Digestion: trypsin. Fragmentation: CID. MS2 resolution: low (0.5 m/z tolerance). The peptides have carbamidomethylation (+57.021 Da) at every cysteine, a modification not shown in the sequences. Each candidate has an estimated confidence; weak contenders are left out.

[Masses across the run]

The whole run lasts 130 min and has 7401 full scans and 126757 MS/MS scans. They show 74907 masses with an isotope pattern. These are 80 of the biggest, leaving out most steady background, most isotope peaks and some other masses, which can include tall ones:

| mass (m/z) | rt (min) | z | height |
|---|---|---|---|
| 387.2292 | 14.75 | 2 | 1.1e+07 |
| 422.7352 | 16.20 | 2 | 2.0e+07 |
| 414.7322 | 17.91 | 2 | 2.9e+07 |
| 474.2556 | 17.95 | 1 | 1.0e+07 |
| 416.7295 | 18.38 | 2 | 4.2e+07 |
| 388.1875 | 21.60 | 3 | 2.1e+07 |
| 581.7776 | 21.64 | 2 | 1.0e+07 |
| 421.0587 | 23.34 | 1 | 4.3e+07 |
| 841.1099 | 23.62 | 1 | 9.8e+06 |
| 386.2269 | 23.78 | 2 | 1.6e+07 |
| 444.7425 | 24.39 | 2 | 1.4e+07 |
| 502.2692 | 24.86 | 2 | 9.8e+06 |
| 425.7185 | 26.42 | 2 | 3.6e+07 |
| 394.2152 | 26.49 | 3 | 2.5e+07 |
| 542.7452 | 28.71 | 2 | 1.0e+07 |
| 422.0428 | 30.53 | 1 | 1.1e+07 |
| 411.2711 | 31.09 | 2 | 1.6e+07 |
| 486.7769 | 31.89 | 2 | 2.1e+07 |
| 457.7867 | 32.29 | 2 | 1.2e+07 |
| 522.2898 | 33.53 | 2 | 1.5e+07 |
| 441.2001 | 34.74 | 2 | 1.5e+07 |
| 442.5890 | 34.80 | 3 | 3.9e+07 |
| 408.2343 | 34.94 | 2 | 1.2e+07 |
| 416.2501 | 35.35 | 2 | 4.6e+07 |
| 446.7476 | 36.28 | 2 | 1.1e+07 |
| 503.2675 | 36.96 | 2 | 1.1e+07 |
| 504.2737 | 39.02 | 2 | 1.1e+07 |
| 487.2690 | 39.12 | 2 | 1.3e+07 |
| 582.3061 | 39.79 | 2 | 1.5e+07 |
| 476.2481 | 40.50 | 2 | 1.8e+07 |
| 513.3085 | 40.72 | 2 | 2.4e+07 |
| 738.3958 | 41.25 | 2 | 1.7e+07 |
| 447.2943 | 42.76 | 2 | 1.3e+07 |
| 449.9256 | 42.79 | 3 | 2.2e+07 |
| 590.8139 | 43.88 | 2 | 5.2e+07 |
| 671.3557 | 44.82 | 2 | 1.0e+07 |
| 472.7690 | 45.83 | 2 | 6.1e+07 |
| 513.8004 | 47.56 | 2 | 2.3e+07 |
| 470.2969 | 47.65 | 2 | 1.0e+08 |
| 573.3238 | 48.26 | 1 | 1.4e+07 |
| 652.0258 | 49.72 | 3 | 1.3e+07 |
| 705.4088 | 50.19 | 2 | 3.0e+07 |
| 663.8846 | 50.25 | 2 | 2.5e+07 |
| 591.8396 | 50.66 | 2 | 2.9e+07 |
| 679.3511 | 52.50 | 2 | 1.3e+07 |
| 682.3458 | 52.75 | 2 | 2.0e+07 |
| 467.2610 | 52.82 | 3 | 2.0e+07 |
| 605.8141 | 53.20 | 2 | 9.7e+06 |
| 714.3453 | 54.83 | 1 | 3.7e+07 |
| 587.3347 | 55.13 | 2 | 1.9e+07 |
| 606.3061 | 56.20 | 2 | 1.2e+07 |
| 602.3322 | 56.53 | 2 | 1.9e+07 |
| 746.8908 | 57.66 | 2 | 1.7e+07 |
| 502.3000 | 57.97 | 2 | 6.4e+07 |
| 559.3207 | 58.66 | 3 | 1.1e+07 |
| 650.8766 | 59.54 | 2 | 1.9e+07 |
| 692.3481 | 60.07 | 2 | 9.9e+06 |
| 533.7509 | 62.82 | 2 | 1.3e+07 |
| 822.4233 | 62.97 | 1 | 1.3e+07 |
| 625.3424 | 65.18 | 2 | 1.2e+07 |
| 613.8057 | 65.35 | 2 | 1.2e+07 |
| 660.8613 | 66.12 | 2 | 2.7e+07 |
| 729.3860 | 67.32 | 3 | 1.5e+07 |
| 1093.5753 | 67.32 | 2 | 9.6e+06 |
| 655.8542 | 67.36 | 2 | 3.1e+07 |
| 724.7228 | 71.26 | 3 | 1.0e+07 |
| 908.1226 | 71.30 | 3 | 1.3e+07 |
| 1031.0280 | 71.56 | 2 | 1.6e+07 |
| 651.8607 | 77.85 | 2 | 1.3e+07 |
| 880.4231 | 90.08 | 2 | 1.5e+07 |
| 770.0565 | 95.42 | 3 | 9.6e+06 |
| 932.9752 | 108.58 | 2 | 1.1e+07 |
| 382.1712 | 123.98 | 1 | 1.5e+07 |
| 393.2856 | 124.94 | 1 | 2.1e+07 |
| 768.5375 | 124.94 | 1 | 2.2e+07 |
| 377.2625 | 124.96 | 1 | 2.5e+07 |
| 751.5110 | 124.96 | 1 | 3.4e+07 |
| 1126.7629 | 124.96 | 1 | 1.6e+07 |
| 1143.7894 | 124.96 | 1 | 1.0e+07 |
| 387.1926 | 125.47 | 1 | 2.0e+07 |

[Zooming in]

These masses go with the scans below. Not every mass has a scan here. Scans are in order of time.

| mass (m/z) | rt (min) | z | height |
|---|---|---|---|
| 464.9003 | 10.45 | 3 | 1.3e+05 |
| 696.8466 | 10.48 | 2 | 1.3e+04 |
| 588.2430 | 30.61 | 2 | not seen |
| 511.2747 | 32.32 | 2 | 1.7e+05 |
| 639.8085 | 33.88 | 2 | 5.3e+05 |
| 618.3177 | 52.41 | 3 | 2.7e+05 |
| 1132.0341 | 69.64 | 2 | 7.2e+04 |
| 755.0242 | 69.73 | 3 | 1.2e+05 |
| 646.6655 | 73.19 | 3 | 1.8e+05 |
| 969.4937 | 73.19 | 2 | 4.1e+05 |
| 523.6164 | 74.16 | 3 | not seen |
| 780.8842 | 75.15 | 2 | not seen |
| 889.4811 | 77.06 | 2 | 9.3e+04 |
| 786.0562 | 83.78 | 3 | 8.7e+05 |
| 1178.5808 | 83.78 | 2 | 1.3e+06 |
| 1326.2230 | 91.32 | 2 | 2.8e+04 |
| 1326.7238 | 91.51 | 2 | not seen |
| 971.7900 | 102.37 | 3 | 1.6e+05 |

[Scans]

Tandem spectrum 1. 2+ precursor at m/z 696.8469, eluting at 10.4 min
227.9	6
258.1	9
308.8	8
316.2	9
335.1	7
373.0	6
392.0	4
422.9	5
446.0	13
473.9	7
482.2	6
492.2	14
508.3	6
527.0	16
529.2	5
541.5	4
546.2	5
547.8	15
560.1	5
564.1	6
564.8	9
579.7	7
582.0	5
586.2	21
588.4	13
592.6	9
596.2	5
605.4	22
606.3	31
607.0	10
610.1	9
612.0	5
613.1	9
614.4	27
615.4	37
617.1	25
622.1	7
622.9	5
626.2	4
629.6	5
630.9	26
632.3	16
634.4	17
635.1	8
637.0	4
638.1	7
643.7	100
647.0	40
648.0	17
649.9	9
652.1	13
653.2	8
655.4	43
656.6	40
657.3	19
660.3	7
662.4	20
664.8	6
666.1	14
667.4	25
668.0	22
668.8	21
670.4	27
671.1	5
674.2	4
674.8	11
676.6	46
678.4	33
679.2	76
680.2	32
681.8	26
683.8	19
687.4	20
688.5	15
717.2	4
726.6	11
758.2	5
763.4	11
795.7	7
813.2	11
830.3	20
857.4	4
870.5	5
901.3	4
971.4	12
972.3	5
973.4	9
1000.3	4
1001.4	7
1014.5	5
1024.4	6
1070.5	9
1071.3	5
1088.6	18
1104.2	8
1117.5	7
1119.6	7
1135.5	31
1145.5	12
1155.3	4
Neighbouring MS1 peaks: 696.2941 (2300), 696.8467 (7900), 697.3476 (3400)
Proposed peptide: TRPHSFSSTSGTK
Conf.: 99%
Fragment assignments:
- b2, 258.1
- y4, 392.0
- b4, 492.2
- y7, 667.4
- b7, 813.2
- y9, 901.3
- b9, 1001.4
- b10-18, 1070.5
- b10-18 isotope, 1071.3
- b10, 1088.6
- y11, 1135.5
- b11, 1145.5

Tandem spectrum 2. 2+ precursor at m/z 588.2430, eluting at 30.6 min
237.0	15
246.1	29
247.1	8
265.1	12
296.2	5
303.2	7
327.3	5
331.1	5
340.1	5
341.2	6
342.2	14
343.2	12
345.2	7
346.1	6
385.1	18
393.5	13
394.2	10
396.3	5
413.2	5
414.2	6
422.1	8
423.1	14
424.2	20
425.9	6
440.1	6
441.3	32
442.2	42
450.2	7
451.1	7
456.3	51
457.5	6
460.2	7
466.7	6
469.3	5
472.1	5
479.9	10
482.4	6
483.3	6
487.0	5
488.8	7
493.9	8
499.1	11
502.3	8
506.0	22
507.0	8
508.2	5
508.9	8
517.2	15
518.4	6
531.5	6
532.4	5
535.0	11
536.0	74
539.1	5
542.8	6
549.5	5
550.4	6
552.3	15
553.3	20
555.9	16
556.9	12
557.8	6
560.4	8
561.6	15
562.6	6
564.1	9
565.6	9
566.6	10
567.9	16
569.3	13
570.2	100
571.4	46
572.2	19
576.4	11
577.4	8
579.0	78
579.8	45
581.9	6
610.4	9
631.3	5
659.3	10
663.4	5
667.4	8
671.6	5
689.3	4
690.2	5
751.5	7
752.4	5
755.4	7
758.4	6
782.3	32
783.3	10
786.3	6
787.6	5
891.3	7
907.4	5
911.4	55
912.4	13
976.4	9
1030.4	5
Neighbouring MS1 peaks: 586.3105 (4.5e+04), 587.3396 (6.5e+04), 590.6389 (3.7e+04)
Proposed peptide: TYEDGCGFAR
Conf.: 90%
Fragment assignments:
- a2, 237.0
- y2, 246.1
- b2, 265.1
- b3, 394.2
- y4, 450.2
- y8^2, 456.3
- precursor-18^2, 579.0
- y5, 610.4
- y6, 667.4
- y7, 782.3
- y8, 911.4

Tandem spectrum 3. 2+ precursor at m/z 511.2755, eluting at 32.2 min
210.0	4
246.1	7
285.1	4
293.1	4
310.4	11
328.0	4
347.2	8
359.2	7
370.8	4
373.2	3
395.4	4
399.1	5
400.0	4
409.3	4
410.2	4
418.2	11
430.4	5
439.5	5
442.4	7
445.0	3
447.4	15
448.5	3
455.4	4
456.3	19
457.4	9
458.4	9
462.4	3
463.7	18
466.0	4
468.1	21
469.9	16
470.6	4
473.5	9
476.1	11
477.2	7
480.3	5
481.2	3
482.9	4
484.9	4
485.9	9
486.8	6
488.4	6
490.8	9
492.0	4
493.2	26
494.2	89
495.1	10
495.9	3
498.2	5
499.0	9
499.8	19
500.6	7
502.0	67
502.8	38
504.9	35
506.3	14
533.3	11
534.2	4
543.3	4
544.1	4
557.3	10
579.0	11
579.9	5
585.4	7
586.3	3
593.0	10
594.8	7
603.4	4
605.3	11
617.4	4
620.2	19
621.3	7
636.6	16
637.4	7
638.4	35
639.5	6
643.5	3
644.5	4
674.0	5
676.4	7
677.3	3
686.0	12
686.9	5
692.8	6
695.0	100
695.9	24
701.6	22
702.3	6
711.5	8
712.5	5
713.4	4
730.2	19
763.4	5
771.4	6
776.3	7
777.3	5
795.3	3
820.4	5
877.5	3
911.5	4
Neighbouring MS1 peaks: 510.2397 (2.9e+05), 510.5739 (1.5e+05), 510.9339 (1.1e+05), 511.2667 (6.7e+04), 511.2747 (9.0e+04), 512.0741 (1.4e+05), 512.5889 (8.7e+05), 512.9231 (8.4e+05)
Proposed peptide: GSGGSAVFIAR
Conf.: 90%
Fragment assignments:
- y2, 246.1
- y3, 359.2
- b6-18, 399.1
- b7-18, 498.2
- precursor-18^2, 502.0
- y4, 506.3
- y5, 605.3
- y6, 676.4
- y6 isotope, 677.3
- y7, 763.4
- b9, 776.3
- y8, 820.4
- y9, 877.5

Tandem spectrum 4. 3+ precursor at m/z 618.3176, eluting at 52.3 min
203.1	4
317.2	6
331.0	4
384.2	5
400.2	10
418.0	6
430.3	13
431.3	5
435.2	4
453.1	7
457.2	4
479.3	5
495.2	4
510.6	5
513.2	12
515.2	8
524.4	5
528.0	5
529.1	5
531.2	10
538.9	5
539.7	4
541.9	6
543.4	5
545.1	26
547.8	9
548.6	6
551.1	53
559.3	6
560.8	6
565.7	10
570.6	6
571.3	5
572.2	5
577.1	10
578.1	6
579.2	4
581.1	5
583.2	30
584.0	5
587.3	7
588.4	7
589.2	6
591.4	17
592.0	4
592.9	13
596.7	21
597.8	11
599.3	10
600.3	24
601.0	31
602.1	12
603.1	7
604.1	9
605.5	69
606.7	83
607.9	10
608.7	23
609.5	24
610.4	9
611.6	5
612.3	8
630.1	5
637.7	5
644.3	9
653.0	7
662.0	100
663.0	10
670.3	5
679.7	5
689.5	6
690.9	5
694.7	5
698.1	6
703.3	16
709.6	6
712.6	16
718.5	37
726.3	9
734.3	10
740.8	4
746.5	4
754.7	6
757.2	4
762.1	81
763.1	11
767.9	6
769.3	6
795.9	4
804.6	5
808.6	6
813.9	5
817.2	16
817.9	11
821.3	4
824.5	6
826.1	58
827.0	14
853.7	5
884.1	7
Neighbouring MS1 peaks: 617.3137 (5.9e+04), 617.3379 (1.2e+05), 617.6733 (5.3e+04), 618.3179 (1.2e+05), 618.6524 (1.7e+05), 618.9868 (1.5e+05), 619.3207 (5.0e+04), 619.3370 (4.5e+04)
Proposed peptide: SDQSLIDHPDTTLLAAR
Conf.: 99%
Fragment assignments:
- b2, 203.1
- y3, 317.2
- b4-18, 400.2
- y4, 430.3
- y4 isotope, 431.3
- b5-18, 513.2
- b5, 531.2
- y5, 543.4
- y10^2, 547.8
- y15^3, 551.1
- y11^2 or b11^2, 605.5
- b6 or y6, 644.3
- y12^2, 662.0
- b13-18^2, 703.3
- b13^2, 712.6
- y13^2, 718.5
- y14^2, 762.1
- y15^2, 826.1

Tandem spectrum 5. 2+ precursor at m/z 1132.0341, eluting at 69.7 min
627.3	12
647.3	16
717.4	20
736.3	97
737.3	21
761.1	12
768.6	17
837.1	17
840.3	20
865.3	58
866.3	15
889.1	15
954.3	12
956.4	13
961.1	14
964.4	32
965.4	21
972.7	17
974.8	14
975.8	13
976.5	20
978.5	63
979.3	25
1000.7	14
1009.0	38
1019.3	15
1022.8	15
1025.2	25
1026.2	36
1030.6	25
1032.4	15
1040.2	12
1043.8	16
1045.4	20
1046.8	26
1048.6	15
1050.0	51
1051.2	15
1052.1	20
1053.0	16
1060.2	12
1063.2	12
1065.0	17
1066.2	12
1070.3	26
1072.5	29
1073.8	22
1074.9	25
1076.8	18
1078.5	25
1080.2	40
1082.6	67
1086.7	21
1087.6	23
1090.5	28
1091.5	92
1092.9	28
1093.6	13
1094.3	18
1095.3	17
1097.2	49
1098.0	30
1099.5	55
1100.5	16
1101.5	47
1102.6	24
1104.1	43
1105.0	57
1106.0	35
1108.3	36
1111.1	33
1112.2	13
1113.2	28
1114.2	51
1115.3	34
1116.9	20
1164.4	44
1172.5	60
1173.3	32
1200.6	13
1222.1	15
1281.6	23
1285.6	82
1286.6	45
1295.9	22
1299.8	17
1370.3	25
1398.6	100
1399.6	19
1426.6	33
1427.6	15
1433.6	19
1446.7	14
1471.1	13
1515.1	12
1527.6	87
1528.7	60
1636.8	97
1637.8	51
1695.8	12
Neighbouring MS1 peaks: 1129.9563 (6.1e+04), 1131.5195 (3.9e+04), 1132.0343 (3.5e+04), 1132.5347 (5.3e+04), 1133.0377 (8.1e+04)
Proposed peptide: SEKEVQEAEAAILEPAYADEA
Conf.: 99%
Fragment assignments:
- y7, 736.3
- y7 isotope, 737.3
- y8, 865.3
- y8 isotope, 866.3
- y9, 978.5
- y9 isotope, 979.3
- b9, 1030.6
- y10, 1091.5
- b10, 1101.5
- b10 isotope, 1102.6
- b11, 1172.5
- b12, 1285.6
- b12 isotope, 1286.6
- b13, 1398.6
- b13 isotope, 1399.6
- y14, 1433.6
- b14, 1527.6
- b14 isotope, 1528.7
- b16, 1695.8

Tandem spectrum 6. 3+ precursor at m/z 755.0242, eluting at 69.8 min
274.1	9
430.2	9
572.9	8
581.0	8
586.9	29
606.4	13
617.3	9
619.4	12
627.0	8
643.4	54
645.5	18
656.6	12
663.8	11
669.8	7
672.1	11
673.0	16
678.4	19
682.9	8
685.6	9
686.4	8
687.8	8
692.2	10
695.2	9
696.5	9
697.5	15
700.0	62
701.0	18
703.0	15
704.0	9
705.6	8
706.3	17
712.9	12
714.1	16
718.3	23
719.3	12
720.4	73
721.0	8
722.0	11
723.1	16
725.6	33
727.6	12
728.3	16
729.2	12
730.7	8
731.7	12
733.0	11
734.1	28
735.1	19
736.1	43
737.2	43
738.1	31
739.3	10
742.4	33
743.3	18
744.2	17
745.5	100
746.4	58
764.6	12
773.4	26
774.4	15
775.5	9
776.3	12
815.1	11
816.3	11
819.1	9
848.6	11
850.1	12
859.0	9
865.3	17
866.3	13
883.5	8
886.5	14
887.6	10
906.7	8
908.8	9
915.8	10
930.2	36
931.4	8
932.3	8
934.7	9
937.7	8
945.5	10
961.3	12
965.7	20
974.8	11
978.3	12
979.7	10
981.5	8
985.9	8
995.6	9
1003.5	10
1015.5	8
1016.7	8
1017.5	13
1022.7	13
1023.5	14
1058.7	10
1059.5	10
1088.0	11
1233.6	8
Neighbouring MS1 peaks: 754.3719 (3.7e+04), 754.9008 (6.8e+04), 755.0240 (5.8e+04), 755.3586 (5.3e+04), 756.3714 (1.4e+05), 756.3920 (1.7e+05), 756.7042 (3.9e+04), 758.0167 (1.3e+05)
Same neutral mass as scan 5, in a different charge state and at about the same time. Recurring here: scan 5's y7, y8 and y9.
Proposed peptide: SEKEVQEAEAAILEPAYADEA
Conf.: 99%
Fragment assignments:
- b11^2, 586.9
- b12^2, 643.4
- b13^2, 700.0
- y7, 736.1
- b16^2, 848.6
- y8, 865.3
- b17^2, 930.2
- b18^2, 965.7
- y9, 978.3
- y12, 1233.6

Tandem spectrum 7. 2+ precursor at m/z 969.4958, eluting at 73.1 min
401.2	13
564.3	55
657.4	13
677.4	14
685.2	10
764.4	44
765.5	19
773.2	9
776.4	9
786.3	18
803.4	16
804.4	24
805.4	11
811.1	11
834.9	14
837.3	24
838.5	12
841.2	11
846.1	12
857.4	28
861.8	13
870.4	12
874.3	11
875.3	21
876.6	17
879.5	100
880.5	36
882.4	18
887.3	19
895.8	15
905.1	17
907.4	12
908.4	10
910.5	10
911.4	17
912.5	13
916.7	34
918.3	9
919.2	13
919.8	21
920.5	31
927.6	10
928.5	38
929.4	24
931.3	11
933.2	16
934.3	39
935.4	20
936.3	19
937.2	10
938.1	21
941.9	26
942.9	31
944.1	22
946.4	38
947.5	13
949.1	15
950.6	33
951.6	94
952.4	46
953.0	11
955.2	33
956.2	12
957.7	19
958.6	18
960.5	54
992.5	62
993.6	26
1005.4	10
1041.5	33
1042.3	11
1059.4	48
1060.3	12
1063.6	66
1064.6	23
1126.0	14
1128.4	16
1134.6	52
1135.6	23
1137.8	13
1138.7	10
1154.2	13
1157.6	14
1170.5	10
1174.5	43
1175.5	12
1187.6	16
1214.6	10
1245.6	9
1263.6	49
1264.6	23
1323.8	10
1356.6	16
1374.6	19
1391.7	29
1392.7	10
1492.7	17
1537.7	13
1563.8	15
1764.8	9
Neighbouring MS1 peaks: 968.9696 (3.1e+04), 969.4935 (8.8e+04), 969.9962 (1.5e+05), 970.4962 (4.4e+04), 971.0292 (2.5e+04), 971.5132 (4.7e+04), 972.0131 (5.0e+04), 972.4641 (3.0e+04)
Proposed peptide: TGSEATQEAALDSLYLLR
Conf.: 99%
Fragment assignments:
- y3, 401.2
- y4, 564.3
- y5, 677.4
- y6, 764.4
- y6 isotope, 765.5
- a8, 776.4
- b8-18, 786.3
- b8, 804.4
- b8 isotope, 805.4
- b9-18, 857.4
- b9, 875.3
- y7, 879.5
- y7 isotope, 880.5
- y17^2, 919.2
- b10, 946.4
- b10 isotope, 947.5
- precursor-18^2, 960.5
- y8, 992.5
- y8 isotope, 993.6
- b11-18, 1041.5
- b11-18 isotope, 1042.3
- b11, 1059.4
- b11 isotope, 1060.3
- y9, 1063.6
- y9 isotope, 1064.6
- y10, 1134.6
- y10 isotope, 1135.6
- b12, 1174.5
- b12 isotope, 1175.5
- y11-18, 1245.6
- y11, 1263.6
- y11 isotope, 1264.6
- b14-18, 1356.6
- b14, 1374.6
- y12, 1391.7
- y12 isotope, 1392.7
- y13, 1492.7
- b15, 1537.7
- y14, 1563.8

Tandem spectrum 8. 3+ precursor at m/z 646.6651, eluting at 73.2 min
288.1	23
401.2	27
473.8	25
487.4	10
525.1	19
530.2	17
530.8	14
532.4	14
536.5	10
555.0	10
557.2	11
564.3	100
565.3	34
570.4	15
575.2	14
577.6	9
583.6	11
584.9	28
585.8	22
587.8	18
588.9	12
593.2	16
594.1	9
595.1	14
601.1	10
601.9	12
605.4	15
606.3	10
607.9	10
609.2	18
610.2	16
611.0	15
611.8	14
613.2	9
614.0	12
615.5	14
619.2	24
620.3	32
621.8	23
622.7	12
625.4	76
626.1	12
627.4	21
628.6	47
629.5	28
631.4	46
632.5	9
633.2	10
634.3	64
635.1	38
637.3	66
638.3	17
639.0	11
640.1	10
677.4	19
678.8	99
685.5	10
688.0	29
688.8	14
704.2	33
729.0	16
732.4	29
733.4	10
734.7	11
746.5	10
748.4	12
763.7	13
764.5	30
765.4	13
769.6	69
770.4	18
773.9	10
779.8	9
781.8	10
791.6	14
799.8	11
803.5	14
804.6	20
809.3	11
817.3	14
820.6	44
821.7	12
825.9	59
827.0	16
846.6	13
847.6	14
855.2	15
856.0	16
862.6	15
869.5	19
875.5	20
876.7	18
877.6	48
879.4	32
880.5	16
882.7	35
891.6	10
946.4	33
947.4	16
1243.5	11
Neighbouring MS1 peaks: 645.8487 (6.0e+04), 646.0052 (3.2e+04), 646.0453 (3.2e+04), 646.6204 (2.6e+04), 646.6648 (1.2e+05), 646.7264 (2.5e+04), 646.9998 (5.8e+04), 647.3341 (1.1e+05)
Same neutral mass as scan 7, at another charge and at about the same time. Recurring here: that scan's b10, y3, y4, y5, y6 and y7.
Proposed peptide: TGSEATQEAALDSLYLLR
Conf.: 90%
Fragment assignments:
- y2, 288.1
- y3, 401.2
- b10^2, 473.8
- y9^2, 532.4
- y4, 564.3
- y4 isotope, 565.3
- b12^2, 587.8
- b13^2, 631.4
- y5, 677.4
- b14-18^2, 678.8
- y6, 764.5
- y6 isotope, 765.4
- b15^2, 769.6
- b16^2, 825.9
- y7, 879.4
- y7 isotope, 880.5
- b17^2, 882.7
- b10, 946.4
- b10 isotope, 947.4
- b13-18, 1243.5

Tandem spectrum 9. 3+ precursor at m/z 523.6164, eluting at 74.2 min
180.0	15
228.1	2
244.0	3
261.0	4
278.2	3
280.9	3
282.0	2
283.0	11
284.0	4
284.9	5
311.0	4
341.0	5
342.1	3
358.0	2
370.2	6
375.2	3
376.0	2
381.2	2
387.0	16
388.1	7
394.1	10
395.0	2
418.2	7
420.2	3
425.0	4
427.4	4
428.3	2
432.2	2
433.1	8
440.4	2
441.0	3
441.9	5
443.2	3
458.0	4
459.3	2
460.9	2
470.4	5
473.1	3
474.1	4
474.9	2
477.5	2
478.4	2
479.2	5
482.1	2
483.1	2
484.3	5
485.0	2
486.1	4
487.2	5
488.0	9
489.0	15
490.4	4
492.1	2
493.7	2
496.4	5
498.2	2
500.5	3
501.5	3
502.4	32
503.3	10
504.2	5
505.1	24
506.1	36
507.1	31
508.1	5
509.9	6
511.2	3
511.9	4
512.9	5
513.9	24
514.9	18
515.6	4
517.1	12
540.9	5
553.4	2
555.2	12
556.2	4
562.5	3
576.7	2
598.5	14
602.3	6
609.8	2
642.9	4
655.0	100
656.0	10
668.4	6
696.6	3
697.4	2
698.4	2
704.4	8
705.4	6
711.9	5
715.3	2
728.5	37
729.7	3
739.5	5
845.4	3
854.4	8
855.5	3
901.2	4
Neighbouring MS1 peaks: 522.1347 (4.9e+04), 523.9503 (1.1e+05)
Proposed peptide: IM[Oxidation]LDIIDAIHAAEK
Conf.: 80%
Other contenders: LM[Oxidation]LDIIDAIHAAEK (confidence 15%)
These differ only by I and L, which have the same mass.
Fragment assignments (first sequence):
- b2, 261.0
- y4, 418.2
- y5, 555.2
- y5 isotope, 556.2
- y11^2, 598.5
- b5, 602.3
- y12^2, 655.0
- y6, 668.4
- b6-18, 697.4
- b6, 715.3
- y13^2, 728.5
- y8, 854.4
- y8 isotope, 855.5

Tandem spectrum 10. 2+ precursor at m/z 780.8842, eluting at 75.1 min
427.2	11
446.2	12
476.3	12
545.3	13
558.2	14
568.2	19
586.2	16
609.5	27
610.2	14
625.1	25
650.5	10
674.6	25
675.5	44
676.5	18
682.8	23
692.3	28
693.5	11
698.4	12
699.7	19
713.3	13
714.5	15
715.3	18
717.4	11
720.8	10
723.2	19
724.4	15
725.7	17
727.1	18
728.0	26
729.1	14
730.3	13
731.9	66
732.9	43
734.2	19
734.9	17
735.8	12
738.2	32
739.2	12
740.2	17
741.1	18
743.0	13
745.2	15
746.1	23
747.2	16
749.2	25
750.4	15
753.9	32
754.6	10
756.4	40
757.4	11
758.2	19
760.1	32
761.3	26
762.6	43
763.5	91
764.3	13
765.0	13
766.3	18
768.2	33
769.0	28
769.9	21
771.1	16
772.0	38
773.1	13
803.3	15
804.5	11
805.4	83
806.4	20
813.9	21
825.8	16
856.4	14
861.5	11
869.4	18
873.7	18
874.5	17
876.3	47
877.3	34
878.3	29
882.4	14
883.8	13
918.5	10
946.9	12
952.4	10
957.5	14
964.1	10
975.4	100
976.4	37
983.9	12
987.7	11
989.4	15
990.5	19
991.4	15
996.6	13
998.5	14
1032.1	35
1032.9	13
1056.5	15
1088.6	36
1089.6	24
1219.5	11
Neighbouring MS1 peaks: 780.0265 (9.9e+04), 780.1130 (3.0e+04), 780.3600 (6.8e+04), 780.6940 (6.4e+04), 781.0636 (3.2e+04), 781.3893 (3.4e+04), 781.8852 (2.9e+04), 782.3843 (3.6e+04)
Proposed peptide: EDDIIGILESDDVK
Conf.: 45%
Other contenders: EDDIIGILDTDDVK (confidence 45%)
Different peptides fit this precursor.
Fragment assignments (first sequence):
- y4, 476.3
- b5-18, 568.2
- b5, 586.2
- y6, 692.3
- b7, 756.4
- b7 isotope, 757.4
- precursor-18^2, 772.0
- y7, 805.4
- y7 isotope, 806.4
- b8, 869.4
- y8, 918.5
- y9, 975.4
- y9 isotope, 976.4
- b9, 998.5
- y10, 1088.6
- y10 isotope, 1089.6

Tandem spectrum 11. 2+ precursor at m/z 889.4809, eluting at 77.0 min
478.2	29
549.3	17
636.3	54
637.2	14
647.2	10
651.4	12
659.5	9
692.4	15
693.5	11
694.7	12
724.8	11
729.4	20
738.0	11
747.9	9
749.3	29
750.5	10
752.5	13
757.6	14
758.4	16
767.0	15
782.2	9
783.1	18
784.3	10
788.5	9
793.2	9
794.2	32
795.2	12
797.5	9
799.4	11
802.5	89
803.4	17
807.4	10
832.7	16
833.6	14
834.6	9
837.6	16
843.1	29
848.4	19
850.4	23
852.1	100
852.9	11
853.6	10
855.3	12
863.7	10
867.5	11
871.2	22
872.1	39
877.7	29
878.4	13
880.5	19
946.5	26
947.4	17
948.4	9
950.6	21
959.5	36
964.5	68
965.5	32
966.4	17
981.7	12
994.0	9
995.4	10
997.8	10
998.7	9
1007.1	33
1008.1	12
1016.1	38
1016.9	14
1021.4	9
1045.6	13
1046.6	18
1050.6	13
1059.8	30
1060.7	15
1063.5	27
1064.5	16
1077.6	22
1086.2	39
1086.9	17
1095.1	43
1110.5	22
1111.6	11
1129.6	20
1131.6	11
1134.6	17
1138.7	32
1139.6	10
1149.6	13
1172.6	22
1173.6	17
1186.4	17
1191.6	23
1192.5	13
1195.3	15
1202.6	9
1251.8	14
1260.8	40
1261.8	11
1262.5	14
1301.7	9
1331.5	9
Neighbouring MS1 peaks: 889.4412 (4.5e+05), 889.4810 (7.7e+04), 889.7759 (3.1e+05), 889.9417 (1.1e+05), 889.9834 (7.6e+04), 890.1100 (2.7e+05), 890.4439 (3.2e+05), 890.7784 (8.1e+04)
Proposed peptide: LLITNLDFGVSTEDLK
Conf.: 90%
Fragment assignments:
- b6-17, 651.4
- y6, 692.4
- y8, 848.4
- precursor-18^2, 880.5
- y9, 995.4
- y10, 1110.5
- y10 isotope, 1111.6

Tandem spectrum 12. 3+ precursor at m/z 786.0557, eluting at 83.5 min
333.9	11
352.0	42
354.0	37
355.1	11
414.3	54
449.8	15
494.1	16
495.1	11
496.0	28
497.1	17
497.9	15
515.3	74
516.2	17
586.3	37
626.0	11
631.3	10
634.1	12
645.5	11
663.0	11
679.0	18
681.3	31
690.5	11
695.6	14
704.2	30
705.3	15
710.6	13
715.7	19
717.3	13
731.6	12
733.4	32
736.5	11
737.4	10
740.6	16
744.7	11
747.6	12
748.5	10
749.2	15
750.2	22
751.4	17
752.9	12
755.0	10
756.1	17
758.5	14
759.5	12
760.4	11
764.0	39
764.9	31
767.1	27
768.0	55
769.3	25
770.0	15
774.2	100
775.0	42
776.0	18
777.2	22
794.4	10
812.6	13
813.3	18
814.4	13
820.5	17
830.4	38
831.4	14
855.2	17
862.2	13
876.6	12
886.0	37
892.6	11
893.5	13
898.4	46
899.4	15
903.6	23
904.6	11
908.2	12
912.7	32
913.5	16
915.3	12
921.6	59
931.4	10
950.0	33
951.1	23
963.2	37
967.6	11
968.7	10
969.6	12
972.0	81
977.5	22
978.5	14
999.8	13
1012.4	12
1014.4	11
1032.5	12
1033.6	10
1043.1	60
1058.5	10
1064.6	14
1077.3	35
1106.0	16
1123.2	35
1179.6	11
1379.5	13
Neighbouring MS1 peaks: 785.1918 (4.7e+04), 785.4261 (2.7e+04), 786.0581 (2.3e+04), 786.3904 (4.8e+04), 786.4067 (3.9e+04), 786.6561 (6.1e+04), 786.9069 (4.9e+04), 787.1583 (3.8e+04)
Proposed peptide: ANSESDLLTTFTVDEFATPGLK
Conf.: 99%
Fragment assignments:
- y4, 414.3
- y5, 515.3
- y5 isotope, 516.2
- y6, 586.3
- y12^2, 663.0
- b13-18^2, 681.3
- b13^2, 690.5
- b7, 717.3
- y7, 733.4
- y14^2, 764.0
- b15^2, 812.6
- b8-17, 813.3
- y15^2, 820.5
- b8, 830.4
- b8 isotope, 831.4
- b16^2, 886.0
- b17-18^2, 912.7
- b17^2, 921.6
- b9, 931.4
- b18-18^2, 963.2
- b18^2, 972.0
- y9, 977.5
- y9 isotope, 978.5
- b10, 1032.5
- y10-18, 1058.5
- b11, 1179.6

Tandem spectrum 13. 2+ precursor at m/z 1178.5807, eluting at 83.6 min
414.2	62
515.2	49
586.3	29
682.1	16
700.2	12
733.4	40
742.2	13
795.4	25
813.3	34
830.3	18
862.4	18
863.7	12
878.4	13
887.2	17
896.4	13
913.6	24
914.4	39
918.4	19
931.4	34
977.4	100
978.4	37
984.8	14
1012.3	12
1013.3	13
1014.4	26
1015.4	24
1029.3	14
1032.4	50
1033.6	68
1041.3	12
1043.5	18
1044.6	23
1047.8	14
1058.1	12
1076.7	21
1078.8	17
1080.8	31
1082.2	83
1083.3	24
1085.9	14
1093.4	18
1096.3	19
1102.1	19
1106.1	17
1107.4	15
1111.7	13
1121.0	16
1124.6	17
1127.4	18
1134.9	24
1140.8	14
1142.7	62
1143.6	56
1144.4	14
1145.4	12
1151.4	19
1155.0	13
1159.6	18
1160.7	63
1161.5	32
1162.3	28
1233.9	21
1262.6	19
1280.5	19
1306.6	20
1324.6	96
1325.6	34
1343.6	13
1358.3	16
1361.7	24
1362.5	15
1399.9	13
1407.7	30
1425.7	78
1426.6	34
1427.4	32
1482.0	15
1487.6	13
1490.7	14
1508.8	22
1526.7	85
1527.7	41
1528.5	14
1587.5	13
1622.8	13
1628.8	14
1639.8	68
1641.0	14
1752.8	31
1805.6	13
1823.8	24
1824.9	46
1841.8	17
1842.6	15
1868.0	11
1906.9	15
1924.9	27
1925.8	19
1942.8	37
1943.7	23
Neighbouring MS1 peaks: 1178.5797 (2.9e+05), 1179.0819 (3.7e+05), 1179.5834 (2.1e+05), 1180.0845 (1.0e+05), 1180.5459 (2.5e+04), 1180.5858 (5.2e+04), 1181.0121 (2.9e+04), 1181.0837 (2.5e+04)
Same neutral mass as scan 12, at another charge and at about the same time. Recurring here: scan 12's b8, b9, b10, y4, y5, y7 and y9.
Proposed peptide: ANSESDLLTTFTVDEFATPGLK
Conf.: 99%
Fragment assignments:
- y4, 414.2
- y5, 515.2
- y6 or b6-18, 586.3
- b7-17, 700.2
- y7, 733.4
- b8-17, 813.3
- b8, 830.3
- y8, 862.4
- b9-17, 914.4
- b9, 931.4
- y9, 977.4
- y9 isotope, 978.4
- b10-18, 1014.4
- b10, 1032.4
- y20^2, 1085.9
- b12-18, 1262.6
- b12, 1280.5
- y12-18, 1306.6
- y12, 1324.6
- y12 isotope, 1325.6
- b13-18, 1361.7
- b13-18 isotope, 1362.5
- y13, 1425.7
- y13 isotope, 1426.6
- y14, 1526.7
- y14 isotope, 1527.7
- y15-17, 1622.8
- y15, 1639.8
- y15 isotope, 1641.0
- y16, 1752.8
- b17-18, 1823.8
- b17, 1841.8
- b17 isotope, 1842.6
- y17, 1868.0
- b18-18, 1924.9
- b18, 1942.8
- b18 isotope, 1943.7

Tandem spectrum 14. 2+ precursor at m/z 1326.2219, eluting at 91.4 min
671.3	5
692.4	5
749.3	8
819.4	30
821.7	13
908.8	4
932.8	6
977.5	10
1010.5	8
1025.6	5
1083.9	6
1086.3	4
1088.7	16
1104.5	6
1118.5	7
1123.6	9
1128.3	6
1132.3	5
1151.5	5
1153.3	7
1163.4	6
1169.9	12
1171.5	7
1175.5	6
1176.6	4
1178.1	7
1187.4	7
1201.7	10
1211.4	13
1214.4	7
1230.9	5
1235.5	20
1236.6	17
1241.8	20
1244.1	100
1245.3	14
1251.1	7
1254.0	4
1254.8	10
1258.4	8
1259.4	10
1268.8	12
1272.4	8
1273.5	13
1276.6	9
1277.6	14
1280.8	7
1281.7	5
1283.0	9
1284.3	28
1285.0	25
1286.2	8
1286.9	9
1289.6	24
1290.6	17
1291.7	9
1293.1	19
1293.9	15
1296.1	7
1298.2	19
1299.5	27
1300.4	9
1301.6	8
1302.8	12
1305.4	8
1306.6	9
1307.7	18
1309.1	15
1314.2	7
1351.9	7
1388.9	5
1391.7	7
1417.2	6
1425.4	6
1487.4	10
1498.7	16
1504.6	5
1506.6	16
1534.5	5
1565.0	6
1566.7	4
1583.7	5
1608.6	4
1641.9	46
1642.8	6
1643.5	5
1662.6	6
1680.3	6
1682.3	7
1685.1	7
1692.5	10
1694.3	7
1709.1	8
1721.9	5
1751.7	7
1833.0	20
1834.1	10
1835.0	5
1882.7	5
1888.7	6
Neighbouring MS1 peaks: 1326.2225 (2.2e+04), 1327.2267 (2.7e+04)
Proposed peptide: ISTPEAQLGLPELTLGVIPGFGGTQR
Conf.: 90%
Fragment assignments:
- y8, 819.4
- y16^2, 821.7
- b10, 1010.5
- y11, 1088.7
- y12, 1201.7
- y13, 1302.8
- y16, 1641.9
- y16 isotope, 1642.8
- b18, 1833.0
- b18 isotope, 1834.1

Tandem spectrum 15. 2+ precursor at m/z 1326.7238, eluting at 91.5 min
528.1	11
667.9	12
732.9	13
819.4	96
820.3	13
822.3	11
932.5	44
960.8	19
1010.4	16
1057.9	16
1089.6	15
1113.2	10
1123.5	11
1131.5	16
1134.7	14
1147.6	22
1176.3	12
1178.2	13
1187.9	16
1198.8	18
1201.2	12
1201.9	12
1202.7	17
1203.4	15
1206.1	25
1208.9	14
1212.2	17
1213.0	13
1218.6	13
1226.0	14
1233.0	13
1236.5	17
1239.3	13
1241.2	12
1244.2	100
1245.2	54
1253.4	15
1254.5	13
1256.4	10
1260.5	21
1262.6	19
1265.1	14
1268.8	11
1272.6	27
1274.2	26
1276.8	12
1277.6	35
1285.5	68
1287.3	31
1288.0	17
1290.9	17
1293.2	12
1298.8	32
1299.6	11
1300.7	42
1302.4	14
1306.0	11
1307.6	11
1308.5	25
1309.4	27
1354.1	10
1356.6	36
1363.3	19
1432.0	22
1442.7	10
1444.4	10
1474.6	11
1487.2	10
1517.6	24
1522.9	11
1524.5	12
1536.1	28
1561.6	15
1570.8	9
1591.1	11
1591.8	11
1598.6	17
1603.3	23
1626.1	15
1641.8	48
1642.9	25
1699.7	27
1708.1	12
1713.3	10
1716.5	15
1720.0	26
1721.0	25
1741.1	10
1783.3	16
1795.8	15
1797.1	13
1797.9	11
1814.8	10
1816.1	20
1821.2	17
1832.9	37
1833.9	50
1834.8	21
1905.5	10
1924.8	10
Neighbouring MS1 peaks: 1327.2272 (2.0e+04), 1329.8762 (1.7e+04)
Proposed peptide: ISTPEAQLGLPELTLGVIPGFGGTQR with an M+1 precursor
Conf.: 70%
Other contenders: anything else (confidence 30%)
Fragment assignments:
- y8, 819.4
- y8 isotope, 820.3
- y9, 932.5
- b10, 1010.4
- b11-18, 1089.6
- b12-18, 1218.6
- b12, 1236.5
- y16, 1641.8
- y16 isotope, 1642.9
- b17, 1720.0
- b17 isotope, 1721.0

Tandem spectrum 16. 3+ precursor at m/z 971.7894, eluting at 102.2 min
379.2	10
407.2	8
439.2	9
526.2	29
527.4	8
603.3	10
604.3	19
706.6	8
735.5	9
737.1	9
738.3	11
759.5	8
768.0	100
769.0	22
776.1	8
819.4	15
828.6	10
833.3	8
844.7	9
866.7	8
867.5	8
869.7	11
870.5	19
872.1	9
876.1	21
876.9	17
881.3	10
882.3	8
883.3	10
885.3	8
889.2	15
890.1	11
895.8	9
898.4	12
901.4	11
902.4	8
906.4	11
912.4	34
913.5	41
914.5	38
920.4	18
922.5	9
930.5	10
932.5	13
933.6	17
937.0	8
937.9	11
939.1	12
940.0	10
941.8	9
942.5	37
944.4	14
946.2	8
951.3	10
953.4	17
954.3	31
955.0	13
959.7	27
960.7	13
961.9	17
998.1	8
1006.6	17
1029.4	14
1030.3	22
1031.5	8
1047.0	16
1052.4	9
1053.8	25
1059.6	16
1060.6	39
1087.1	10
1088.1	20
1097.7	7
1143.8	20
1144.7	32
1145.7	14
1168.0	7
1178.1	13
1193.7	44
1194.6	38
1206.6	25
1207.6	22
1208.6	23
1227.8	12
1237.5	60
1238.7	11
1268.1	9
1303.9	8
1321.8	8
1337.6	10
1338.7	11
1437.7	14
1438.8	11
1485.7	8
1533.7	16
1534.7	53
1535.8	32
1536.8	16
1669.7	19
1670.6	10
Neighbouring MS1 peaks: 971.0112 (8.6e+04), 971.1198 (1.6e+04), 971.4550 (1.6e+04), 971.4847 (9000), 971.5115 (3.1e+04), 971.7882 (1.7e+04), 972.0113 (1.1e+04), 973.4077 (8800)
Proposed peptide: ATNGDTFLGGEDFDN[Deamidated]TLLEYLVSEYK with an M+1 precursor
Conf.: 70%
Other contenders: ATN[Deamidated]GDTFLGGEDFDNTLLEYLVSEYK with an M+1 precursor (confidence 15%); anything else (confidence 15%)
Fragment assignments (first sequence):
- y3, 439.2
- y4, 526.2
- y12^2, 737.1
- y6, 738.3
- y7-18, 883.3
- b17^2, 885.3
- y7, 901.4
- y7 isotope, 902.4
- b19^2, 1006.6
- y8, 1030.3
- y8 isotope, 1031.5
- y18^2, 1047.0
- b20^2, 1088.1
- b21^2, 1144.7
- y20-18^2, 1168.0
- b22^2, 1193.7
- y21^2, 1227.8
- b23^2, 1237.5

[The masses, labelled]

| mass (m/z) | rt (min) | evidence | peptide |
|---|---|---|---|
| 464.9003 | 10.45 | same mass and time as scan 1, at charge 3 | TRPHSFSSTSGTK |
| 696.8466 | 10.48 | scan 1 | TRPHSFSSTSGTK |
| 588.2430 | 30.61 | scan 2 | TYEDGCGFAR |
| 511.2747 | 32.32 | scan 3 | GSGGSAVFIAR |
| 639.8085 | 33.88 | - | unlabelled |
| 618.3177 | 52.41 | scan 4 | SDQSLIDHPDTTLLAAR |
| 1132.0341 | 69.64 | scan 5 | SEKEVQEAEAAILEPAYADEA |
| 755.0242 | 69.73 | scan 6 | SEKEVQEAEAAILEPAYADEA |
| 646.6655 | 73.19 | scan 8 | TGSEATQEAALDSLYLLR |
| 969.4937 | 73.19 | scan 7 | TGSEATQEAALDSLYLLR |
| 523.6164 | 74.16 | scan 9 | IM[Oxidation]LDIIDAIHAAEK (I or L uncertain) |
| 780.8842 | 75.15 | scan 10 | EDDIIGILESDDVK (only a guess) |
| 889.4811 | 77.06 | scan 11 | LLITNLDFGVSTEDLK |
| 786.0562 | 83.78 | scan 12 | ANSESDLLTTFTVDEFATPGLK |
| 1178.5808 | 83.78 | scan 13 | ANSESDLLTTFTVDEFATPGLK |
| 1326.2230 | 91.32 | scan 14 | ISTPEAQLGLPELTLGVIPGFGGTQR |
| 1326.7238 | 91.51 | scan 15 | ISTPEAQLGLPELTLGVIPGFGGTQR with an M+1 precursor (uncertain) |
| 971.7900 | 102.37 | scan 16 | ATNGDTFLGGEDFDN[Deamidated]TLLEYLVSEYK with an M+1 precursor (uncertain) |